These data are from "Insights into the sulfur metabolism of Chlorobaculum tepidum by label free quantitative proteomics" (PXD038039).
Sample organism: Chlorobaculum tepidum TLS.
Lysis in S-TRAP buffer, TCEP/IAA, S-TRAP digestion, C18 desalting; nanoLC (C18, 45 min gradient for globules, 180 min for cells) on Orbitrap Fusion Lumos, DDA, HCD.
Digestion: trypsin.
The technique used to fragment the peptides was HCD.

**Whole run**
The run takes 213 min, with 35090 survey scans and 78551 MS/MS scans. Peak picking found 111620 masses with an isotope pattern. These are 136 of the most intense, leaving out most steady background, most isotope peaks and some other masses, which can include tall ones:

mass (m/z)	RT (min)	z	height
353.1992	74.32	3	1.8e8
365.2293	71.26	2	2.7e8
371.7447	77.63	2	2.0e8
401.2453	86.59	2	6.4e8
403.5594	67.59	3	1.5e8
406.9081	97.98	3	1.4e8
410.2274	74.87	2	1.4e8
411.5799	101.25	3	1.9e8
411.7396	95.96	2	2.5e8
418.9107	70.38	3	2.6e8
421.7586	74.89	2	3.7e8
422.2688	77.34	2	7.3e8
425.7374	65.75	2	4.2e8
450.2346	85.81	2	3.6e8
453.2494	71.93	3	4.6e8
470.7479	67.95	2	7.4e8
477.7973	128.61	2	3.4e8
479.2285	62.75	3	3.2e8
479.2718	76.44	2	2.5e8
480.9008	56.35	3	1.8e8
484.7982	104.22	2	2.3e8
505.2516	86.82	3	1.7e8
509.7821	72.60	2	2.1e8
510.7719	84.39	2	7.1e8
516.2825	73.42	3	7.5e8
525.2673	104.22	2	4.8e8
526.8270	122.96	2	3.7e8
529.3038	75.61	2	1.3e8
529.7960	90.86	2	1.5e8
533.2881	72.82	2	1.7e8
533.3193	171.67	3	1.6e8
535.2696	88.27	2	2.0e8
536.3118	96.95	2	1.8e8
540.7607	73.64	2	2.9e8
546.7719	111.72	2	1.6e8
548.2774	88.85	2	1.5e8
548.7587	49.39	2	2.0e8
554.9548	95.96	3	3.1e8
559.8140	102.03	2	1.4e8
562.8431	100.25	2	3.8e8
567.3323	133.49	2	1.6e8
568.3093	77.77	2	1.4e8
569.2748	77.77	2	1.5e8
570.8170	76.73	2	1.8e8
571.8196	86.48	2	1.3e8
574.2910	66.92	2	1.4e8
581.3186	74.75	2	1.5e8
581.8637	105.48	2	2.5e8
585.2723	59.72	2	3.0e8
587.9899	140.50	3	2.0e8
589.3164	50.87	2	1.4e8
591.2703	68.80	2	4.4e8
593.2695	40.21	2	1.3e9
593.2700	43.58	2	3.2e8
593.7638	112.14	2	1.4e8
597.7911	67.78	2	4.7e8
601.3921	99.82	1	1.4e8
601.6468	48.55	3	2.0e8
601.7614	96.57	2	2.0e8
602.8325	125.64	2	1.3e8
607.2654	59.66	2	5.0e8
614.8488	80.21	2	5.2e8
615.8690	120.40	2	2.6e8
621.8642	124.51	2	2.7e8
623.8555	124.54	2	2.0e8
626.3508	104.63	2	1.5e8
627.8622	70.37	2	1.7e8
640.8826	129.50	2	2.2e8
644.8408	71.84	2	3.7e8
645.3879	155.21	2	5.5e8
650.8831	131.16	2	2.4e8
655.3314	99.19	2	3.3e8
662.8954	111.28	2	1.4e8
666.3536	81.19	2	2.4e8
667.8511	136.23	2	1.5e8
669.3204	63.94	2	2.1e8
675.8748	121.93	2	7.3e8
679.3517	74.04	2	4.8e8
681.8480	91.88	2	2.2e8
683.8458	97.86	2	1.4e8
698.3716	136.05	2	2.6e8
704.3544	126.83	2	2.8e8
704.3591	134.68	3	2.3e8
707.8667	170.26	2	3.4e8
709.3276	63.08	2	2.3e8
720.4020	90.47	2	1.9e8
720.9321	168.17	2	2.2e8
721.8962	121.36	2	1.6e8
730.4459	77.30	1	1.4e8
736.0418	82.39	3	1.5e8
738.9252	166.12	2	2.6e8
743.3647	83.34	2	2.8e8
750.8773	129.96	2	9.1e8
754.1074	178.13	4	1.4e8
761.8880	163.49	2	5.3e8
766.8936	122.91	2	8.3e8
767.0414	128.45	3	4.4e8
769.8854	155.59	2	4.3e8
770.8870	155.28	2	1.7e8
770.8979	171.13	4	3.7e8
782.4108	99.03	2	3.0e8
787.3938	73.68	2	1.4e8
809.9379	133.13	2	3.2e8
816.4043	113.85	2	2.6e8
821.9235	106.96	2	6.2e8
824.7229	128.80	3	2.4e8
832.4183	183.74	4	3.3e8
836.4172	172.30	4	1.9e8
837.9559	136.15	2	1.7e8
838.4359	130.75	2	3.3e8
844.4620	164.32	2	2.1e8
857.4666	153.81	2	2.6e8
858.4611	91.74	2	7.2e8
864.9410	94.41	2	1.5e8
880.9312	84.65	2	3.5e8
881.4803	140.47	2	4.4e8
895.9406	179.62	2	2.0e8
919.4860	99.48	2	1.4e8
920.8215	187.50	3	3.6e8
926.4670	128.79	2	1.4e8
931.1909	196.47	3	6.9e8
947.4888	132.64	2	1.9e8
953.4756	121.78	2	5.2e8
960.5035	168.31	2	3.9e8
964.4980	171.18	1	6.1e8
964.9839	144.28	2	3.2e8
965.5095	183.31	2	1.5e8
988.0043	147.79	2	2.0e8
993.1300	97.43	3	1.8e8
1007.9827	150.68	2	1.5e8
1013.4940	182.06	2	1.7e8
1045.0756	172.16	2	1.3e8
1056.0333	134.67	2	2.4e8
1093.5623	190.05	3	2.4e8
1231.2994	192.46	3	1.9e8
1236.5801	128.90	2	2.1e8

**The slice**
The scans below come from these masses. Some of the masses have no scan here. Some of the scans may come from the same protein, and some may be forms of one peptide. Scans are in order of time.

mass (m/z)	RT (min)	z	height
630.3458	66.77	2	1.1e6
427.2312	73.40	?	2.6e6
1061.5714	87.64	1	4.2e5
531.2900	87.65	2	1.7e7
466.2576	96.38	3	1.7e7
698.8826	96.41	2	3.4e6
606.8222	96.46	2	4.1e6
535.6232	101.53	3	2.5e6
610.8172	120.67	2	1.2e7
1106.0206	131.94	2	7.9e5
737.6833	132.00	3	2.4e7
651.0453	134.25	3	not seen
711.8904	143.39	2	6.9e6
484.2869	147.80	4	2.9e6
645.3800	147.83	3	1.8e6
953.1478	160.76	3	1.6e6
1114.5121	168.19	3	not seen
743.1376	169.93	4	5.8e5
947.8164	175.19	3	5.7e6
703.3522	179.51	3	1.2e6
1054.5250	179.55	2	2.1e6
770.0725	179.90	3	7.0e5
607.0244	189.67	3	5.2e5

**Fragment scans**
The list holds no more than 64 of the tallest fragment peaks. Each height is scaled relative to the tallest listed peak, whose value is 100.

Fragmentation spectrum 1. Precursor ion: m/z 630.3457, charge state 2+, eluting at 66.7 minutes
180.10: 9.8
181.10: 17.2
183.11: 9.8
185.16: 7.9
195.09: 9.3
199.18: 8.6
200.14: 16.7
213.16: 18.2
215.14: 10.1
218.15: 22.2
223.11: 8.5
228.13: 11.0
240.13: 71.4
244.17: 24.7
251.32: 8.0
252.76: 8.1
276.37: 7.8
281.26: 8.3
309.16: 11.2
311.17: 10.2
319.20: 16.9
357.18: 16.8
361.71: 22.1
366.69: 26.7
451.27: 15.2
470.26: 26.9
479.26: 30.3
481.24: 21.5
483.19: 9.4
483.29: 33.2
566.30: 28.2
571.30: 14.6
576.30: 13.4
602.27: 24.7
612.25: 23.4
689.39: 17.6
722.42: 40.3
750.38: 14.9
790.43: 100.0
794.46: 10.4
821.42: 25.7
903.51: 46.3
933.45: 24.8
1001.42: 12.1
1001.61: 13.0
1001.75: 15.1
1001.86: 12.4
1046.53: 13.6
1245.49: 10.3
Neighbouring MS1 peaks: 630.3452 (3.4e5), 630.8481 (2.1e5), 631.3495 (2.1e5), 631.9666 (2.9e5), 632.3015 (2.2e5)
Ion assignments: 218.15 [y2], 319.20 [y3], 576.30 [y5], 689.39 [y6], 790.43 [y7], 903.51 [y8], 357.18 [b3], 470.26 [b4], 571.30 [b5], 200.14 [y2-H2O]
Best match: [+42.0106]-GEKITIEQTAK - 98%
From: Transketolase, C-terminal subunit (CT0804, Q8KE86)

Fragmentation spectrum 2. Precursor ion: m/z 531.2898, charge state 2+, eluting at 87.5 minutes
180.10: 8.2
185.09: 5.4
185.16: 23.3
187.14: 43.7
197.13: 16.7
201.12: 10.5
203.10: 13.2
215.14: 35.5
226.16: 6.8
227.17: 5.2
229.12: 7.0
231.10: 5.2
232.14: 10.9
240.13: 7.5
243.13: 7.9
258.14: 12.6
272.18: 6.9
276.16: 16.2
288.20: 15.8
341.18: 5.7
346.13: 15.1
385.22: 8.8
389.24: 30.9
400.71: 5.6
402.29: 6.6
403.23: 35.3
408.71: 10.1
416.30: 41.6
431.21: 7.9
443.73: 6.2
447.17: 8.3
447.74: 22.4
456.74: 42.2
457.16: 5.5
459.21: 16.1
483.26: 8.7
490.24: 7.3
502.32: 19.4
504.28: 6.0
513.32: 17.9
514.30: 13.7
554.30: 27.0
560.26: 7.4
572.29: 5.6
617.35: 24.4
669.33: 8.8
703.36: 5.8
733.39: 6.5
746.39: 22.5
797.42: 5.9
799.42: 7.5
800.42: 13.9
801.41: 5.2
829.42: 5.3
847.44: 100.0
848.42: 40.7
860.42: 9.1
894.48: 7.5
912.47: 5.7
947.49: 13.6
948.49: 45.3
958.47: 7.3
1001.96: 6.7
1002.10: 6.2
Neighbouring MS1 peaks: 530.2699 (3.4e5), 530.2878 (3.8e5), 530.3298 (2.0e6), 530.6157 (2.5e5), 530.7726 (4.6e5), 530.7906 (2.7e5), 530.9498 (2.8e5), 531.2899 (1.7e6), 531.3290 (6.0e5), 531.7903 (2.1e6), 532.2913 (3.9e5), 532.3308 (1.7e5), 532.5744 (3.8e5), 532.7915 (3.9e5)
Ion assignments: 276.16 [y2], 389.24 [y3], 502.32 [y4], 617.35 [y5], 746.39 [y6], 847.44 [y7], 948.49 [y8], 215.14 [b2], 560.26 [b5], 258.14 [y2-H2O], 829.42 [y7-H2O], 197.13 [b2-H2O], 187.14 [a2], 346.13 [internal-TED], 447.17 [internal-TTED], 459.21 [internal-TEDI]
Best match: LTTEDILEK - 99%
From: Transketolase, C-terminal subunit (CT0804, Q8KE86)

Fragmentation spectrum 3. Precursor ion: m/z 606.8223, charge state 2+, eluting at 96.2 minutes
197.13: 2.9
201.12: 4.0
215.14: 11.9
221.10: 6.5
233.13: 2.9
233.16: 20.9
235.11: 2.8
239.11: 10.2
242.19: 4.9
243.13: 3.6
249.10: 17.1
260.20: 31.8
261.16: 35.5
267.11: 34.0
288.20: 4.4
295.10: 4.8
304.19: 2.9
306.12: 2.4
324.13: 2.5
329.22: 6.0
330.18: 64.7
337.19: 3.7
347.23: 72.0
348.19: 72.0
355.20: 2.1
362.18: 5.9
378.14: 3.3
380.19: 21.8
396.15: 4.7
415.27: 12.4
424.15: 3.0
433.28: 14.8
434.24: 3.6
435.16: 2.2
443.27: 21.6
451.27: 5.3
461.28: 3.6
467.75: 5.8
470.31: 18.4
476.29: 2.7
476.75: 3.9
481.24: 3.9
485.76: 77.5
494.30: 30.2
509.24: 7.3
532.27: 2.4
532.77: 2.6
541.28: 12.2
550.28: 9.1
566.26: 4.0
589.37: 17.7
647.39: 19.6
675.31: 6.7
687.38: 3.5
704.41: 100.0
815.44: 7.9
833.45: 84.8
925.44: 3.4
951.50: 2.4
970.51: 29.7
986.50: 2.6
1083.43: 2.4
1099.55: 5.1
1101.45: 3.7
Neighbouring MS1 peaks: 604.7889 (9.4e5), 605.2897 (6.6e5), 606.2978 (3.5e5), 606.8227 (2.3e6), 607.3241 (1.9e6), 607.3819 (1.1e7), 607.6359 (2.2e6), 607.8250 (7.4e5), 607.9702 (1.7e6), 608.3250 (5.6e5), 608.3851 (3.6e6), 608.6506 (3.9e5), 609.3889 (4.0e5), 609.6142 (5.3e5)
Ion assignments: 288.20 [y2], 451.27 [y3], 647.39 [y5], 704.41 [y6], 833.45 [y7], 970.51 [y8], 485.76 [y8++], 1099.55 [y9], 550.28 [y9++], 243.13 [b2], 380.19 [b3], 509.24 [b4], 566.26 [b5], 925.44 [b8], 434.24 [y3-NH3], 687.38 [y6-NH3], 815.44 [y7-H2O], 476.75 [y8-H2O++], 541.28 [y9-H2O++], 362.18 [b3-H2O], 215.14 [a2], 481.24 [a4], 197.13 [internal-PV], 239.11 [internal-EH-CO], 249.10 [internal-EH-H2O], 267.11 [internal-EH], 306.12 [internal-HEG-H2O], 324.13 [internal-HEG], 378.14 [internal-EHE-H2O], 396.15 [internal-EHE]
Best match: IEHEGPVYLR - 99%
From: Transketolase, C-terminal subunit (CT0804, Q8KE86)

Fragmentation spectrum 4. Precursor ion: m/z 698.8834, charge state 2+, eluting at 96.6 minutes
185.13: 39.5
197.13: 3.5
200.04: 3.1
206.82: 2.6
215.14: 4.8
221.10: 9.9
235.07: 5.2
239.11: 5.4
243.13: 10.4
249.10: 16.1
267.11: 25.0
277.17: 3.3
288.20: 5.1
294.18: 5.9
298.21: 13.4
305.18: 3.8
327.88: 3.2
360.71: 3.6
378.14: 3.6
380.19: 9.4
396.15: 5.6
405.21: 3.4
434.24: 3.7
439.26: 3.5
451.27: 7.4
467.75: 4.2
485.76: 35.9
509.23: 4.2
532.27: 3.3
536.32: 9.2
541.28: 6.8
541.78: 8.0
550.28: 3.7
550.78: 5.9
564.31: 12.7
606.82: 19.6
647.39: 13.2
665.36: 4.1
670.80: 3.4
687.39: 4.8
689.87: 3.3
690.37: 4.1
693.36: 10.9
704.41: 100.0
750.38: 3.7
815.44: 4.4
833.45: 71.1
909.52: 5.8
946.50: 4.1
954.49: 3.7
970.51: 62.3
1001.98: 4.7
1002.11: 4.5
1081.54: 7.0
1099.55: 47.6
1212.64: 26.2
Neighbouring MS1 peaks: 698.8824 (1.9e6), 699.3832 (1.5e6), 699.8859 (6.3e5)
Relative to scan 3, this peptide measures about 184.12 Da heavier. Recurring here: that scan's y3, y5, y6, y7, y8, y8++, y9 and y9++. Moved by the same mass: scan 3's b3 to 564.31 (b5 here), b4 to 693.36 (b6 here), b5 to 750.38 (b7 here).
Ion assignments: 288.20 [y2], 451.27 [y3], 647.39 [y5], 704.41 [y6], 833.45 [y7], 970.51 [y8], 485.76 [y8++], 1099.55 [y9], 550.28 [y9++], 1212.64 [y10], 606.82 [y10++], 185.13 [b2], 298.21 [b3], 564.31 [b5], 693.36 [b6], 750.38 [b7], 946.50 [b9], 434.24 [y3-NH3], 687.39 [y6-NH3], 815.44 [y7-H2O], 1081.54 [y9-H2O], 541.28 [y9-H2O++], 536.32 [a5], 665.36 [a6], 689.87 [p-H2O++], 690.37 [p-NH3++], 197.13 [internal-PV], 215.14 [internal-IE-CO], 239.11 [internal-EH-CO], 243.13 [internal-IE], 249.10 [internal-EH-H2O], 267.11 [internal-EH], 378.14 [internal-EHE-H2O], 380.19 [internal-IEH], 396.15 [internal-EHE], 509.23 [internal-IEHE], 541.78 [y9-H2O++ 13C]
Best match: AIIEHEGPVYLR - 99%
From: Transketolase, C-terminal subunit (CT0804, Q8KE86)

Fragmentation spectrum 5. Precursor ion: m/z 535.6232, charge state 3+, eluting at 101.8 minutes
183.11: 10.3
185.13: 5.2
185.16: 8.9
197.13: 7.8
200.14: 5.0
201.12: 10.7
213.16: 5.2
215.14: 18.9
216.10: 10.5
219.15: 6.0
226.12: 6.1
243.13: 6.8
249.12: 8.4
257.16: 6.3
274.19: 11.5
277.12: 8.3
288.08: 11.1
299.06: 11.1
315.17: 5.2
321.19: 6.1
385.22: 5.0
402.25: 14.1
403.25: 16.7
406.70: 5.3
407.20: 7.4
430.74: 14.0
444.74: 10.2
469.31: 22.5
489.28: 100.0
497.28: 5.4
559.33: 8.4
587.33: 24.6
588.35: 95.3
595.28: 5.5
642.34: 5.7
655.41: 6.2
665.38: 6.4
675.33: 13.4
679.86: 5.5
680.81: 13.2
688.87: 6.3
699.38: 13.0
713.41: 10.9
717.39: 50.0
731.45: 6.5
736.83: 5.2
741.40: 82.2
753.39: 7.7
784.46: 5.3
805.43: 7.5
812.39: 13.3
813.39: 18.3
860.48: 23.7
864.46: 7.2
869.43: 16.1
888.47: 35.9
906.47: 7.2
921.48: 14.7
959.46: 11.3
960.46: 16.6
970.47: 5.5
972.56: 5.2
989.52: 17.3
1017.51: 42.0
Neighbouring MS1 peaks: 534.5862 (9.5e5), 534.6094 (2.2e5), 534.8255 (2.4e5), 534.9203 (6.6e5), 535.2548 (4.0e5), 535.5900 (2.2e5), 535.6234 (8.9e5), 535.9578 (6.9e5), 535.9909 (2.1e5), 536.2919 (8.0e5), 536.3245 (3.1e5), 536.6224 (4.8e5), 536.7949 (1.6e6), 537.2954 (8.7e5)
Ion assignments: 274.19 [y2], 402.25 [y3], 489.28 [y4], 588.35 [y5], 717.39 [y6], 864.46 [y7], 921.48 [y8], 679.86 [y12++], 753.39 [y13++], 403.25 [b3], 587.33 [b5], 741.40 [b7], 888.47 [b8], 444.74 [b8++], 1017.51 [b9], 257.16 [y2-NH3], 385.22 [y3-NH3], 699.38 [y6-H2O], 219.15 [a2], 559.33 [a5], 713.41 [a7], 860.48 [a8], 989.52 [a9], 216.10 [internal-SQ], 249.12 [internal-FE-CO], 277.12 [internal-FE], 315.17 [internal-VSQ]
Best match: VFRPSPGFEVSQVR - 99%
From: N-(5'-phosphoribosyl)anthranilate isomerase (trpF, Q8KEH1)

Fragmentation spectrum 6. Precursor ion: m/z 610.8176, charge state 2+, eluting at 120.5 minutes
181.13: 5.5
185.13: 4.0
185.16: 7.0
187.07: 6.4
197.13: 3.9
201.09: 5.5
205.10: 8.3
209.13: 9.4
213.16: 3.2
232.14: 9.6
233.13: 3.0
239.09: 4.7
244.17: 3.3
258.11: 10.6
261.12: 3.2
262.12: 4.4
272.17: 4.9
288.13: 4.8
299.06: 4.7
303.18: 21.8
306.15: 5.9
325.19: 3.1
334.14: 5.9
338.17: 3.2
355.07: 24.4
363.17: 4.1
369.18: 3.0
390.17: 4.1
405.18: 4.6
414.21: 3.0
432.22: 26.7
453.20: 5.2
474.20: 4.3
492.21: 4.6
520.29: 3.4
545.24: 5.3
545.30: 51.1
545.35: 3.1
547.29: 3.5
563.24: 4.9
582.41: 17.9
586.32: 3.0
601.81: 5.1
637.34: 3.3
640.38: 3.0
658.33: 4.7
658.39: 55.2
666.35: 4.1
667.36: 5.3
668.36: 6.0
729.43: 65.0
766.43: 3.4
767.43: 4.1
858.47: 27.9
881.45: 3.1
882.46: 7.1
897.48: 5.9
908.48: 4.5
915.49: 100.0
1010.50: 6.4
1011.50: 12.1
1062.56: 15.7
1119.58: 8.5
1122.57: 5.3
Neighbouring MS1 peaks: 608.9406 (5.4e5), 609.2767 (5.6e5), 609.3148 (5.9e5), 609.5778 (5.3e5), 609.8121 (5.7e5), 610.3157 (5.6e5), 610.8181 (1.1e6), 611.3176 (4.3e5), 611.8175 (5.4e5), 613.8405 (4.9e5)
Ion assignments: 232.14 [y2], 303.18 [y3], 432.22 [y4], 545.30 [y5], 658.39 [y6], 729.43 [y7], 858.47 [y8], 915.49 [y9], 1062.56 [y10], 1119.58 [y11], 306.15 [b3], 363.17 [b4], 492.21 [b5], 563.24 [b6], 414.21 [y4-H2O], 640.38 [y6-H2O], 897.48 [y9-H2O], 288.13 [b3-H2O], 474.20 [b5-H2O], 545.24 [b6-H2O], 658.33 [b7-H2O], 601.81 [p-H2O++], 185.13 [internal-AL], 187.07 [internal-GE], 201.09 [internal-EA], 205.10 [internal-GF], 258.11 [internal-GEA], 262.12 [internal-GFG], 334.14 [internal-FGE], 405.18 [internal-FGEA]
Best match: TGFGEALLEAGR - 99%
From: Transketolase, C-terminal subunit (CT0804, Q8KE86)

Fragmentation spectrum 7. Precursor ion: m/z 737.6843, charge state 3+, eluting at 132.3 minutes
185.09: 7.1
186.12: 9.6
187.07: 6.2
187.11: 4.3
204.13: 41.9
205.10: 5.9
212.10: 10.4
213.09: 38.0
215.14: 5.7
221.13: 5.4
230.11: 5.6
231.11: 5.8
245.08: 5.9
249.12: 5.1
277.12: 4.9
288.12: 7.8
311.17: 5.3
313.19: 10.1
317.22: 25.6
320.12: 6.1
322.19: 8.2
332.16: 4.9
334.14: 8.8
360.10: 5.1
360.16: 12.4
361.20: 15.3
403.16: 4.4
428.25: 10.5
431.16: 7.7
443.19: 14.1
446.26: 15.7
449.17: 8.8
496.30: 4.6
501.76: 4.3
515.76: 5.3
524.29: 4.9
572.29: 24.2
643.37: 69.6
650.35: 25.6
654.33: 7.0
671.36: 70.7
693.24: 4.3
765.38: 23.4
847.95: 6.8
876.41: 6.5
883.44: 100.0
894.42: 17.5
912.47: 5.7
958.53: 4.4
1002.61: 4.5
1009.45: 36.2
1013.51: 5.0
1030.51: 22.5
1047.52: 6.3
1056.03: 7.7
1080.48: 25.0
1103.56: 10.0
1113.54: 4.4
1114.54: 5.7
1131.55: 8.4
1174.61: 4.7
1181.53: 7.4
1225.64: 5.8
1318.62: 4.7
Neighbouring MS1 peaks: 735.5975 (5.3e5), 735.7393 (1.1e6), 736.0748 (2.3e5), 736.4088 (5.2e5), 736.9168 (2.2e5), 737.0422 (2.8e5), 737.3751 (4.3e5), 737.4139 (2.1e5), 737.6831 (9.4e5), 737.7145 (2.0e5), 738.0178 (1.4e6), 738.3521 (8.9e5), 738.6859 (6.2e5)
Ion assignments: 204.13 [y2], 317.22 [y3], 446.26 [y4], 650.35 [y6], 765.38 [y7], 894.42 [y8], 1009.45 [y9], 1080.48 [y10], 1181.53 [y11], 205.10 [b2], 361.20 [b3], 572.29 [b5], 671.36 [b6], 883.44 [b8], 1030.51 [b9], 515.76 [b9++], 1131.55 [b10], 186.12 [y2-H2O], 187.11 [y2-NH3], 428.25 [y4-H2O], 876.41 [y8-H2O], 654.33 [b6-NH3], 1113.54 [b10-H2O], 643.37 [a6], 1103.56 [a10], 185.09 [internal-PD-CO], 187.07 [internal-AD], 212.10 [internal-PN], 213.09 [internal-PD], 221.13 [internal-FT-CO], 231.11 [internal-FT-H2O], 245.08 [internal-DE], 249.12 [internal-FT], 277.12 [internal-FE], 288.12 [internal-TAD], 311.17 [internal-PNV], 320.12 [internal-DGF], 334.14 [internal-GFE], 360.10 [internal-DED], 360.16 [internal-PDF], 449.17 [internal-EDGF], 1114.54 [b10-H2O 13C]
Best match: FGRPNVPDFTADEDGFEIGK - 99%
From: Transketolase, C-terminal subunit (CT0804, Q8KE86)

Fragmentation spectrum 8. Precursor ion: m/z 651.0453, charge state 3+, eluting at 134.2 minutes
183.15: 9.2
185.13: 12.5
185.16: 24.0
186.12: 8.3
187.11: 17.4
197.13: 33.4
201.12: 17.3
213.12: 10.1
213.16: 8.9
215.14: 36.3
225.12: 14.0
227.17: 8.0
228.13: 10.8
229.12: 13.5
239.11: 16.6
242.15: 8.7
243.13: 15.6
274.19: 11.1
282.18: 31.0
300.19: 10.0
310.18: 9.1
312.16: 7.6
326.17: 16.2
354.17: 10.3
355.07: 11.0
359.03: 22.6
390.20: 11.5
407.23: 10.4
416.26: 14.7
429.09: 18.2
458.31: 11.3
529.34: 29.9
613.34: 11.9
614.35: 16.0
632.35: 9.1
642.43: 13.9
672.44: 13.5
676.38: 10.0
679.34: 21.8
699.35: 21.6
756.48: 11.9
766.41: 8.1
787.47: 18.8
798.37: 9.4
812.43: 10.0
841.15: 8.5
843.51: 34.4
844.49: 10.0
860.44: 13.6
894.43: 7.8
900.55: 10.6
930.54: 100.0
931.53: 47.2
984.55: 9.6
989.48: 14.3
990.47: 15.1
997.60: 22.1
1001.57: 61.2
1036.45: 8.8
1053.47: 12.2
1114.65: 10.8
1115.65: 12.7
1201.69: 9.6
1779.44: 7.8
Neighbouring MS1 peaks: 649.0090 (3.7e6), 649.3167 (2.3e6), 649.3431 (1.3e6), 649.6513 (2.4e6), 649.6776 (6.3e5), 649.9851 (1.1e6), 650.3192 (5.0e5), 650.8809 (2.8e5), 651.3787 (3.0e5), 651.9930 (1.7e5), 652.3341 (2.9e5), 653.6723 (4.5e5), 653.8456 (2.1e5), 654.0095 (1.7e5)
Ion assignments: 274.19 [y2], 458.31 [y4], 672.44 [y6], 787.47 [y7], 900.55 [y8], 997.60 [y9], 213.16 [b2], 310.18 [b3-NH3], 185.16 [a2]
Best match: VINM[+15.9949]HTIKPIDTLAIVR via the M+1 peak - 90%
From: Transketolase, C-terminal subunit (CT0804, Q8KE86)

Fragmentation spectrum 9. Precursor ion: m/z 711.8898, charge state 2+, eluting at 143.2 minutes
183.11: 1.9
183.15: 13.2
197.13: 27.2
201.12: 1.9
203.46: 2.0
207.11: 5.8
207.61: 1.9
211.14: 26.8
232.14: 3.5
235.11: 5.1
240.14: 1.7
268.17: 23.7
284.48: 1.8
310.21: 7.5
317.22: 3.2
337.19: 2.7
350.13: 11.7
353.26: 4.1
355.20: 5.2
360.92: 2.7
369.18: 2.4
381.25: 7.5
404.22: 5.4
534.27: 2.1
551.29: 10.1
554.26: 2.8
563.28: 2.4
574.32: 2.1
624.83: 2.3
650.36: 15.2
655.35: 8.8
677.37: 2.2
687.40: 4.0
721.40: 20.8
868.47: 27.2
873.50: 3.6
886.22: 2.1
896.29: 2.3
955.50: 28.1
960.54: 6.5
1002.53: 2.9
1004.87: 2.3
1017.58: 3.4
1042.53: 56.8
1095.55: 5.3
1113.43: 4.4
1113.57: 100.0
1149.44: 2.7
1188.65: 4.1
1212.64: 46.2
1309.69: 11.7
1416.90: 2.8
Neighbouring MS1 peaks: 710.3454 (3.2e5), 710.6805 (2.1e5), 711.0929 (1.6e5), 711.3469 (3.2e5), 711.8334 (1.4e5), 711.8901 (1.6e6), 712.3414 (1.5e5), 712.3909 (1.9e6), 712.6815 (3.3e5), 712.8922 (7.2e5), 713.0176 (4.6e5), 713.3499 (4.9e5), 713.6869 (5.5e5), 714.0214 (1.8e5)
Ion assignments: 232.14 [y2], 404.22 [y4], 551.29 [y5], 650.36 [y6], 721.40 [y7], 868.47 [y8], 955.50 [y9], 1042.53 [y10], 1113.57 [y11], 1212.64 [y12], 1309.69 [y13], 655.35 [y13++], 211.14 [b2], 310.21 [b3], 381.25 [b4], 534.27 [y5-NH3], 1095.55 [y11-H2O], 183.15 [a2], 353.26 [a4], 197.13 [internal-PV], 268.17 [internal-PVA], 355.20 [internal-PVAS]
Best match: IPVASSFAVFATGR - 99%
From: Transketolase, C-terminal subunit (CT0804, Q8KE86)
Apparently also in the isolation window: YADLSSVIEQAVK (2+), giving 235.11 [b2], 317.22 [y3], 350.13 [b3], 574.32 [y5], 687.40 [y6], 873.50 [y8], 960.54 [y9], 1188.65 [y11]

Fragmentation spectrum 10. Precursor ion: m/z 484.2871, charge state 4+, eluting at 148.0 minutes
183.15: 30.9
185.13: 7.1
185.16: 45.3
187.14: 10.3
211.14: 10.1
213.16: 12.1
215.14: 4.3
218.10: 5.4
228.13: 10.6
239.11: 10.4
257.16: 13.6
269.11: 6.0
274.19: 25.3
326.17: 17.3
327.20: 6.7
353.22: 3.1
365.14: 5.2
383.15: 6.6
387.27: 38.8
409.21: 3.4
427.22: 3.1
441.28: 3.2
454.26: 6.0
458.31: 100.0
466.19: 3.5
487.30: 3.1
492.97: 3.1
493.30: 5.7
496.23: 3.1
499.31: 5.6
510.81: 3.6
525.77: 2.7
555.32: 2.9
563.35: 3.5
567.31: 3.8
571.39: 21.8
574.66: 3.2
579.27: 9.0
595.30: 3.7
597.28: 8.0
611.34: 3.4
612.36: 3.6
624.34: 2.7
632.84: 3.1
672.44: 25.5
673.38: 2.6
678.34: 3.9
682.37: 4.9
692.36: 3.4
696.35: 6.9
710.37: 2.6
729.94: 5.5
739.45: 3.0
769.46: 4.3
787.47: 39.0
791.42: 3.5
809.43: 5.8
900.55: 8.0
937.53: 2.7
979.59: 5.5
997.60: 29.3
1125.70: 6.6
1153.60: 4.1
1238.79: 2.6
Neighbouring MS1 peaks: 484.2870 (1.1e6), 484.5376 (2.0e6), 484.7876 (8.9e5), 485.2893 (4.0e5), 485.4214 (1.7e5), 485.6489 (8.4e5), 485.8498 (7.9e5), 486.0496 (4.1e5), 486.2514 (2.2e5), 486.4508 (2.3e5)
Ion assignments: 274.19 [y2], 387.27 [y3], 458.31 [y4], 571.39 [y5], 672.44 [y6], 787.47 [y7], 900.55 [y8], 997.60 [y9], 499.31 [y9++], 1125.70 [y10], 563.35 [y10++], 1238.79 [y11], 492.97 [y13+++], 574.66 [y15+++], 612.36 [y16+++], 213.16 [b2], 327.20 [b3], 595.30 [b5], 696.35 [b6], 809.43 [b7], 937.53 [b8], 682.37 [b12++], 257.16 [y2-NH3], 441.28 [y4-NH3], 769.46 [y7-H2O], 979.59 [y9-H2O], 729.94 [y13-H2O++], 678.34 [b6-H2O], 791.42 [b7-H2O], 185.16 [a2], 567.31 [a5], 183.15 [internal-PI-CO], 185.13 [internal-LA], 187.14 [internal-TI-CO], 211.14 [internal-PI], 215.14 [internal-TI], 228.13 [internal-IN], 239.11 [internal-HT], 269.11 [internal-MH], 326.17 [internal-PID], 383.15 [internal-NMH], 427.22 [internal-PIDT], 454.26 [internal-KPID], 496.23 [internal-INMH], 611.34 [internal-PIDTLA]
Best match: VINMHTIKPIDTLAIVR - 99%
From: Transketolase, C-terminal subunit (CT0804, Q8KE86)

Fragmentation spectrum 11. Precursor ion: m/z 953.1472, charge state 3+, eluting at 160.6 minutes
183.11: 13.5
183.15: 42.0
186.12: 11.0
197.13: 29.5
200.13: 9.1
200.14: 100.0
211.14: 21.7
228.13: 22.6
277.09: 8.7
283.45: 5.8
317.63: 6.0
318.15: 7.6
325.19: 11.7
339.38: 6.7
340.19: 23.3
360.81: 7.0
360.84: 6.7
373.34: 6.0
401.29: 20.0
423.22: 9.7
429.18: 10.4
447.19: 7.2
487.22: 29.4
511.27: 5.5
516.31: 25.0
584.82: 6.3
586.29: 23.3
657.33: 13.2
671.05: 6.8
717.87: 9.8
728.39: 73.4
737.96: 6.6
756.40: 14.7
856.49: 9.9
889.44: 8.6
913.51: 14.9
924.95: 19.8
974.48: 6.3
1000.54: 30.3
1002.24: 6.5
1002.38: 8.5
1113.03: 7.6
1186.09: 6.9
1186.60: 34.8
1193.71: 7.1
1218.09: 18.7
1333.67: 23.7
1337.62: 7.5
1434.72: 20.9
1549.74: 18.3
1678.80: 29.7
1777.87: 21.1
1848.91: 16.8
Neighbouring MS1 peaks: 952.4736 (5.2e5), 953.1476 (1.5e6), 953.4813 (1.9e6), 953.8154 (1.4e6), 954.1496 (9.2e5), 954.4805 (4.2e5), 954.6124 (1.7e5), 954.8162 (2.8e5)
Ion assignments: 401.29 [y3], 516.31 [y4], 728.39 [y6], 856.49 [y7], 913.51 [y8], 1000.54 [y9], 1186.60 [y11], 1333.67 [y12], 1434.72 [y13], 717.87 [y13++], 1549.74 [y14], 1678.80 [y15], 1777.87 [y16], 889.44 [y16++], 1848.91 [y17], 924.95 [y17++], 974.48 [y18++], 228.13 [b2], 325.19 [b3], 200.14 [a2], 183.15 [internal-IP-CO], 186.12 [internal-GK], 197.13 [internal-PV], 211.14 [internal-IP], 277.09 [internal-EM[+15.9949]], 318.15 [internal-M[+15.9949]VA], 340.19 [internal-PIE], 447.19 [internal-EM[+15.9949]VA], 487.22 [internal-PIEM[+15.9949]], 586.29 [internal-PIEM[+15.9949]V], 657.33 [internal-PIEM[+15.9949]VA]
Best match: NIPVPIEM[+15.9949]VAVEDTFGESGKPDDLLR - 99%
From: Transketolase, C-terminal subunit (CT0804, Q8KE86)

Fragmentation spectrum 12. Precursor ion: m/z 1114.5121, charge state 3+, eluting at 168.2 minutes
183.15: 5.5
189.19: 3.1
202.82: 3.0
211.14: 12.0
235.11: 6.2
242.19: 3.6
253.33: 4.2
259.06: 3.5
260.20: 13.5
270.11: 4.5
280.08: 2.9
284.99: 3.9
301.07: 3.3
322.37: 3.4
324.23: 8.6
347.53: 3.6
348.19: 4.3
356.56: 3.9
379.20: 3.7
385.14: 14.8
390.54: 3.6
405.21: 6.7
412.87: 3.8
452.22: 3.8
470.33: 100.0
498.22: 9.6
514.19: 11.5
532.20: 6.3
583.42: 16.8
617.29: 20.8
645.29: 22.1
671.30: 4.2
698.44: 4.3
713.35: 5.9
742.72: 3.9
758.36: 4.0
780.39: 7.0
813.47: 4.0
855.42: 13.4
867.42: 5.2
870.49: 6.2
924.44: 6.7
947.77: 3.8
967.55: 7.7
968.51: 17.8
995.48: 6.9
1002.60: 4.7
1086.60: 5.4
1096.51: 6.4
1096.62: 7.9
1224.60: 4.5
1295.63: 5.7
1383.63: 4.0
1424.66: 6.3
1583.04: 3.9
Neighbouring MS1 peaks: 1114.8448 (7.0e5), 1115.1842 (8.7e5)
Ion assignments: 405.21 [y3], 780.39 [y6], 867.42 [y7], 924.44 [y8], 995.48 [y9], 1096.51 [y10], 1224.60 [y11], 1295.63 [y12], 1424.66 [y13], 235.11 [b2], 348.19 [b3]
Best match: SFLFDAYSPAM[+15.9949]AGGTGQSIEAQTAGSLFDETR - 90%
From: N-(5'-phosphoribosyl)anthranilate isomerase (trpF, Q8KEH1)

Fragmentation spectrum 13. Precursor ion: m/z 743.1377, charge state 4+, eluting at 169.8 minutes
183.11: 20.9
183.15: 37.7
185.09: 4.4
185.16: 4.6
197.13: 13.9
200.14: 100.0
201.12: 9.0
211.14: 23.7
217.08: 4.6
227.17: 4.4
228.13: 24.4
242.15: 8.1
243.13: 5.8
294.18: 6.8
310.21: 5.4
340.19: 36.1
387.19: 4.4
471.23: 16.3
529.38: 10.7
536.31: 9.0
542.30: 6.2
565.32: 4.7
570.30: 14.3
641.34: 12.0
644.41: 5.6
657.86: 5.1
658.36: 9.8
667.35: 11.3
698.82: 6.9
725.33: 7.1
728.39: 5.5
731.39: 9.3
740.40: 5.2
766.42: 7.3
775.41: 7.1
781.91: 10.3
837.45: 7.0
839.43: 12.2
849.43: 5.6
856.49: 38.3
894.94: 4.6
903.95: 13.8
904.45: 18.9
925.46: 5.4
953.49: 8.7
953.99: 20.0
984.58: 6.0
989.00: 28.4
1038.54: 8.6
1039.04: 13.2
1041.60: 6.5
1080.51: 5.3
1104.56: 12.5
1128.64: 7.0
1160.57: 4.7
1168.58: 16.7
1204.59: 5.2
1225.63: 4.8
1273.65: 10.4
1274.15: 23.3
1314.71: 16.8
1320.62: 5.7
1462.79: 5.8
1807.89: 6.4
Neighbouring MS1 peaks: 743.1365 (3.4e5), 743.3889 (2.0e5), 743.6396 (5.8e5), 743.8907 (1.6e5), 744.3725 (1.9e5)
Ion assignments: 529.38 [y4], 644.41 [y5], 856.49 [y7], 984.58 [y8], 1041.60 [y9], 1128.64 [y10], 1314.71 [y12], 657.86 [y12++], 731.39 [y13++], 781.91 [y14++], 839.43 [y15++], 903.95 [y16++], 953.49 [y17++], 989.00 [y18++], 1038.54 [y19++], 1168.58 [y21++], 1273.65 [y23++], 849.43 [y23+++], 228.13 [b2], 894.94 [y16-H2O++], 200.14 [a2], 183.15 [internal-IP-CO], 197.13 [internal-PV], 211.14 [internal-IP], 217.08 [internal-DT], 227.17 [internal-LL], 243.13 [internal-IE], 294.18 [internal-PVP], 310.21 [internal-IPV], 340.19 [internal-PIE], 471.23 [internal-PIEM], 536.31 [internal-PVPIE], 570.30 [internal-PIEMV], 641.34 [internal-PIEMVA], 667.35 [internal-PVPIEM], 904.45 [y16++ 13C], 1039.04 [y19++ 13C], 1274.15 [y23++ 13C]
Best match: NIPVPIEMVAVEDTFGESGKPDDLLRK - 99%
From: Transketolase, C-terminal subunit (CT0804, Q8KE86)

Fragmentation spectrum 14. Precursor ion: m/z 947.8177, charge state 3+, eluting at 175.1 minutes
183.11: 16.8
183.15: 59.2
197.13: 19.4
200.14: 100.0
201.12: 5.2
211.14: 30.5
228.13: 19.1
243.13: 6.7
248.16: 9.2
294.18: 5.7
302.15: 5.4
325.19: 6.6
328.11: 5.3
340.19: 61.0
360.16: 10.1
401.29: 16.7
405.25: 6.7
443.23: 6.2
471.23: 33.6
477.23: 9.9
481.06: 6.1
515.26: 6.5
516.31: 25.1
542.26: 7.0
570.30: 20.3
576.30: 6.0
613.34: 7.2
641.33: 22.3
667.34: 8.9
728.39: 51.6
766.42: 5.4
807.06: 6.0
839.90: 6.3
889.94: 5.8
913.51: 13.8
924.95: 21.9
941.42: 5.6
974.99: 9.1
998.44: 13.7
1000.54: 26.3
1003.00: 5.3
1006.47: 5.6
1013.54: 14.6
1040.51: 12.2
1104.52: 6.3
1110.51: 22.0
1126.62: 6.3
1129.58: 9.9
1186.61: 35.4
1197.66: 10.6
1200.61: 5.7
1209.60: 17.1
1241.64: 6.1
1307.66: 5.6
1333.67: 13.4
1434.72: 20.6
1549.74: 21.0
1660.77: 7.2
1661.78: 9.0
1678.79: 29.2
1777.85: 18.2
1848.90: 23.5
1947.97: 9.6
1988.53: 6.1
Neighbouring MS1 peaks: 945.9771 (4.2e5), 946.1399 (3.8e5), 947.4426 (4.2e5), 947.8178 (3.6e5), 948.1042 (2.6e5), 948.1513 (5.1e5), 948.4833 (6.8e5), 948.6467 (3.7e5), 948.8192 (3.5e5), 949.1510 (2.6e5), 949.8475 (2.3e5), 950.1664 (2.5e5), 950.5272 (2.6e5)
Relative to scan 11, this peptide measures about 15.99 Da lighter. Shared peaks include that scan's y11, y12, y13, y14, y15, y16, y17 and y17++.
Ion assignments: 401.29 [y3], 516.31 [y4], 728.39 [y6], 913.51 [y8], 1000.54 [y9], 1129.58 [y10], 1186.61 [y11], 1333.67 [y12], 667.34 [y12++], 1434.72 [y13], 1549.74 [y14], 1678.79 [y15], 839.90 [y15++], 1777.85 [y16], 1848.90 [y17], 924.95 [y17++], 1947.97 [y18], 1104.52 [y20++], 1209.60 [y22++], 1307.66 [y24++], 228.13 [b2], 325.19 [b3], 1660.77 [y15-H2O], 200.14 [a2], 183.15 [internal-IP-CO], 197.13 [internal-PV], 211.14 [internal-IP], 243.13 [internal-IE], 294.18 [internal-PVP], 302.15 [internal-MVA], 328.11 [internal-PDD], 340.19 [internal-PIE], 360.16 [internal-EMV], 471.23 [internal-PIEM], 570.30 [internal-PIEMV], 641.33 [internal-PIEMVA], 1661.78 [y15-H2O 13C]
Best match: NIPVPIEMVAVEDTFGESGKPDDLLR - 99%
From: Transketolase, C-terminal subunit (CT0804, Q8KE86)

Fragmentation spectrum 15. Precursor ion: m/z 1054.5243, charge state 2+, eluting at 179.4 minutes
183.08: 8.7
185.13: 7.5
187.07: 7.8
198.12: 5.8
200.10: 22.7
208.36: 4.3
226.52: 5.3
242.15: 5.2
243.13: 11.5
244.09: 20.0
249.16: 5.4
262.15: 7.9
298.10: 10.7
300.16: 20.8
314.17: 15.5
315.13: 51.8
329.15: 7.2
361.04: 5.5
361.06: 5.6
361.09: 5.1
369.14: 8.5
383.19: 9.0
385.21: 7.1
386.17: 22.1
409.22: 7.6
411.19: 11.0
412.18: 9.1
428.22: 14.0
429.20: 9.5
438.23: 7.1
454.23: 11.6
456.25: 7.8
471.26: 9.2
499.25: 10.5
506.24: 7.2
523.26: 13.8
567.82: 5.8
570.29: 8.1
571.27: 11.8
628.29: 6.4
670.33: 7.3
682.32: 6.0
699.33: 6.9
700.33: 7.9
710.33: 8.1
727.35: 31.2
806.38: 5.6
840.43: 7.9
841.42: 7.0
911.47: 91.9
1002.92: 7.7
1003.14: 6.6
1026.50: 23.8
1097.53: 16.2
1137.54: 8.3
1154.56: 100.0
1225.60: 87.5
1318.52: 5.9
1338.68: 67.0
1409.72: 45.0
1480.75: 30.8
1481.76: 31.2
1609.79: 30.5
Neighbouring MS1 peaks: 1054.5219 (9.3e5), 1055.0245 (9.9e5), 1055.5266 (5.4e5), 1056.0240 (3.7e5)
Ion assignments: 262.15 [y2], 409.22 [y3], 523.26 [y4], 670.33 [y5], 727.35 [y6], 840.43 [y7], 911.47 [y8], 1026.50 [y9], 1097.53 [y10], 1154.56 [y11], 1225.60 [y12], 1338.68 [y13], 1409.72 [y14], 1480.75 [y15], 1609.79 [y16], 200.10 [b2], 315.13 [b3], 386.17 [b4], 499.25 [b5], 628.29 [b6], 699.33 [b7], 506.24 [y4-NH3], 710.33 [y6-NH3], 1137.54 [y11-NH3], 183.08 [b2-NH3], 298.10 [b3-NH3], 369.14 [b4-NH3], 471.26 [a5], 185.13 [internal-AL], 187.07 [internal-DA], 242.15 [internal-LAG], 243.13 [internal-LE], 244.09 [internal-QD], 300.16 [internal-DAL], 314.17 [internal-ALE], 385.21 [internal-ALEA], 428.22 [internal-QDAL], 429.20 [internal-DALE], 1481.76 [y15 13C]
Best match: AQDALEAALAGADALGFNFSR - 99%
From: N-(5'-phosphoribosyl)anthranilate isomerase (trpF, Q8KEH1)

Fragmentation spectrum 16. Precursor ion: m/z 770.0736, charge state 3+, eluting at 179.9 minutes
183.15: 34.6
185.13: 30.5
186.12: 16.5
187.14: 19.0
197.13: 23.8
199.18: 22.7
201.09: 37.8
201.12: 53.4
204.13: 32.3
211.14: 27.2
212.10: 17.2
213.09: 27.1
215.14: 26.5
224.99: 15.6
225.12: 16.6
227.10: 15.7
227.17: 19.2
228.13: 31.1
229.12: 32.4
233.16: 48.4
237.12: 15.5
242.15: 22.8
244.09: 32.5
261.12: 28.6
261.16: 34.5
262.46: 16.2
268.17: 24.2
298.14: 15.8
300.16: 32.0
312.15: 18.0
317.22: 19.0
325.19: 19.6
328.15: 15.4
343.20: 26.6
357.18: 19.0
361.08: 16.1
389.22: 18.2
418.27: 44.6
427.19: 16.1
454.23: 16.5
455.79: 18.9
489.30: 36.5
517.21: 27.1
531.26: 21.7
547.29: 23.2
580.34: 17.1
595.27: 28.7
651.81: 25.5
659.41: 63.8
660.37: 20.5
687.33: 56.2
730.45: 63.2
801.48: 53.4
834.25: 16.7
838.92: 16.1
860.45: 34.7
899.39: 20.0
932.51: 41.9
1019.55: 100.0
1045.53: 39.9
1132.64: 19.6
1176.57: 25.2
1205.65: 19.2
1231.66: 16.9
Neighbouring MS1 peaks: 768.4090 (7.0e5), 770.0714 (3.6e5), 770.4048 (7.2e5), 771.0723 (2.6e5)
Ion assignments: 204.13 [y2], 317.22 [y3], 418.27 [y4], 489.30 [y5], 659.41 [y7], 730.45 [y8], 801.48 [y9], 932.51 [y10], 1019.55 [y11], 1132.64 [y12], 261.16 [b2], 389.22 [b3], 547.29 [b5], 660.37 [b6], 860.45 [b8], 1045.53 [b10], 1176.57 [b11], 186.12 [y2-H2O], 201.12 [y4-NH3++], 233.16 [a2], 185.13 [internal-IA], 187.14 [internal-TI-CO], 197.13 [internal-TI-H2O], 201.09 [internal-AE], 215.14 [internal-TI], 242.15 [internal-IQ], 325.19 [internal-IQT-H2O], 343.20 [internal-IQT]
Best match: FIQTGIAEANMISMAAGLATIGK - 99%
From: Transketolase, C-terminal subunit (CT0804, Q8KE86)

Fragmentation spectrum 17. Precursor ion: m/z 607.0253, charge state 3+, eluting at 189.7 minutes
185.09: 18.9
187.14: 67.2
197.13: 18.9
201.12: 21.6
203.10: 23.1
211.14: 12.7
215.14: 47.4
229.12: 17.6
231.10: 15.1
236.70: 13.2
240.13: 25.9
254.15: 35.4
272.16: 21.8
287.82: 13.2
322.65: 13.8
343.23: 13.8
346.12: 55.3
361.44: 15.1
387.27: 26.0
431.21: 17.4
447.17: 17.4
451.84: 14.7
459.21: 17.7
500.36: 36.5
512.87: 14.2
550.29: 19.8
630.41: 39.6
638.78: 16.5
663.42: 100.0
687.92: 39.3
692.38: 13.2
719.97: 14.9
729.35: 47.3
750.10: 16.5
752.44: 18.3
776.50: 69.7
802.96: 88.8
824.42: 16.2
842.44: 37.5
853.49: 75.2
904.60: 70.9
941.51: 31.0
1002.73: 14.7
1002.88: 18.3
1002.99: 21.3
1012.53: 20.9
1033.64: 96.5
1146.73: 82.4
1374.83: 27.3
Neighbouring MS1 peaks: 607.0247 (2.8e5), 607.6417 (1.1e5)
Compared with scan 2, the neutral mass is about 757.49 Da heavier. The peaks in common include scan 2's b2. Moved by the same mass: scan 2's y2 to 1033.64 (y8 here), y3 to 1146.73 (y9 here), y5 to 1374.83 (y11 here).
Ion assignments: 387.27 [y3], 500.36 [y4], 663.42 [y5], 776.50 [y6], 904.60 [y7], 1033.64 [y8], 1146.73 [y9], 630.41 [y10++], 1374.83 [y11], 687.92 [y11++], 752.44 [y12++], 802.96 [y13++], 853.49 [y14++], 215.14 [b2], 197.13 [b2-H2O], 187.14 [a2], 185.09 [internal-TT-H2O], 201.12 [internal-DI-CO], 203.10 [internal-TT], 229.12 [internal-DI], 231.10 [internal-TE], 346.12 [internal-TED], 447.17 [internal-TTED], 459.21 [internal-TEDI]
Best match: LTTEDILEKIYLVLR - 99%
From: Transketolase, C-terminal subunit (CT0804, Q8KE86)

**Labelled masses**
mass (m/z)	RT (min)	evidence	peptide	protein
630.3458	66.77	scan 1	[+42.0106]-GEKITIEQTAK	Transketolase, C-terminal subunit (Q8KE86)
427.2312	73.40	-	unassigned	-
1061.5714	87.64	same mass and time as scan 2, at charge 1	LTTEDILEK	Transketolase, C-terminal subunit (Q8KE86)
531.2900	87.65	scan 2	LTTEDILEK	Transketolase, C-terminal subunit (Q8KE86)
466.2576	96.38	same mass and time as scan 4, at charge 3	AIIEHEGPVYLR	Transketolase, C-terminal subunit (Q8KE86)
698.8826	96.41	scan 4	AIIEHEGPVYLR	Transketolase, C-terminal subunit (Q8KE86)
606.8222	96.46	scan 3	IEHEGPVYLR	Transketolase, C-terminal subunit (Q8KE86)
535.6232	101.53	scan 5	VFRPSPGFEVSQVR	trpF
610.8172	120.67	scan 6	TGFGEALLEAGR	Transketolase, C-terminal subunit (Q8KE86)
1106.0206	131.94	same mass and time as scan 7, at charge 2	FGRPNVPDFTADEDGFEIGK	Transketolase, C-terminal subunit (Q8KE86)
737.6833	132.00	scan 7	FGRPNVPDFTADEDGFEIGK	Transketolase, C-terminal subunit (Q8KE86)
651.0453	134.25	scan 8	VINM[+15.9949]HTIKPIDTLAIVR via the M+1 peak	Transketolase, C-terminal subunit (Q8KE86)
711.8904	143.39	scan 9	IPVASSFAVFATGR	Transketolase, C-terminal subunit (Q8KE86)
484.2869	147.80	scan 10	VINMHTIKPIDTLAIVR	Transketolase, C-terminal subunit (Q8KE86)
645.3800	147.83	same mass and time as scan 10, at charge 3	VINMHTIKPIDTLAIVR	Transketolase, C-terminal subunit (Q8KE86)
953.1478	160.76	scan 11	NIPVPIEM[+15.9949]VAVEDTFGESGKPDDLLR	Transketolase, C-terminal subunit (Q8KE86)
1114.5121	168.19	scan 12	SFLFDAYSPAM[+15.9949]AGGTGQSIEAQTAGSLFDETR	trpF
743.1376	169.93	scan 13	NIPVPIEMVAVEDTFGESGKPDDLLRK	Transketolase, C-terminal subunit (Q8KE86)
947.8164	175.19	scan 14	NIPVPIEMVAVEDTFGESGKPDDLLR	Transketolase, C-terminal subunit (Q8KE86)
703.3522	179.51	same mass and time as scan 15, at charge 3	AQDALEAALAGADALGFNFSR	trpF
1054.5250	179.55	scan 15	AQDALEAALAGADALGFNFSR	trpF
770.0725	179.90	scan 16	FIQTGIAEANMISMAAGLATIGK	Transketolase, C-terminal subunit (Q8KE86)
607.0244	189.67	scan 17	LTTEDILEKIYLVLR	Transketolase, C-terminal subunit (Q8KE86)

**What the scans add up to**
- Scans 1, 2, 3, 4, 6, 7, 8, 9, 10, 11, 13, 14, 16 and 17: 12 peptides of Transketolase, C-terminal subunit (CT0804, Q8KE86). These scans cover residues 2-12, 23-34, 63-99, 165-196, 234-250, 281-307 and 310-324 of its 327 residues.
- Scans 5, 12 and 15: 3 peptides of N-(5'-phosphoribosyl)anthranilate isomerase (trpF, Q8KEH1). These scans cover residues 12-32, 103-116 and 126-157 of its 221 residues.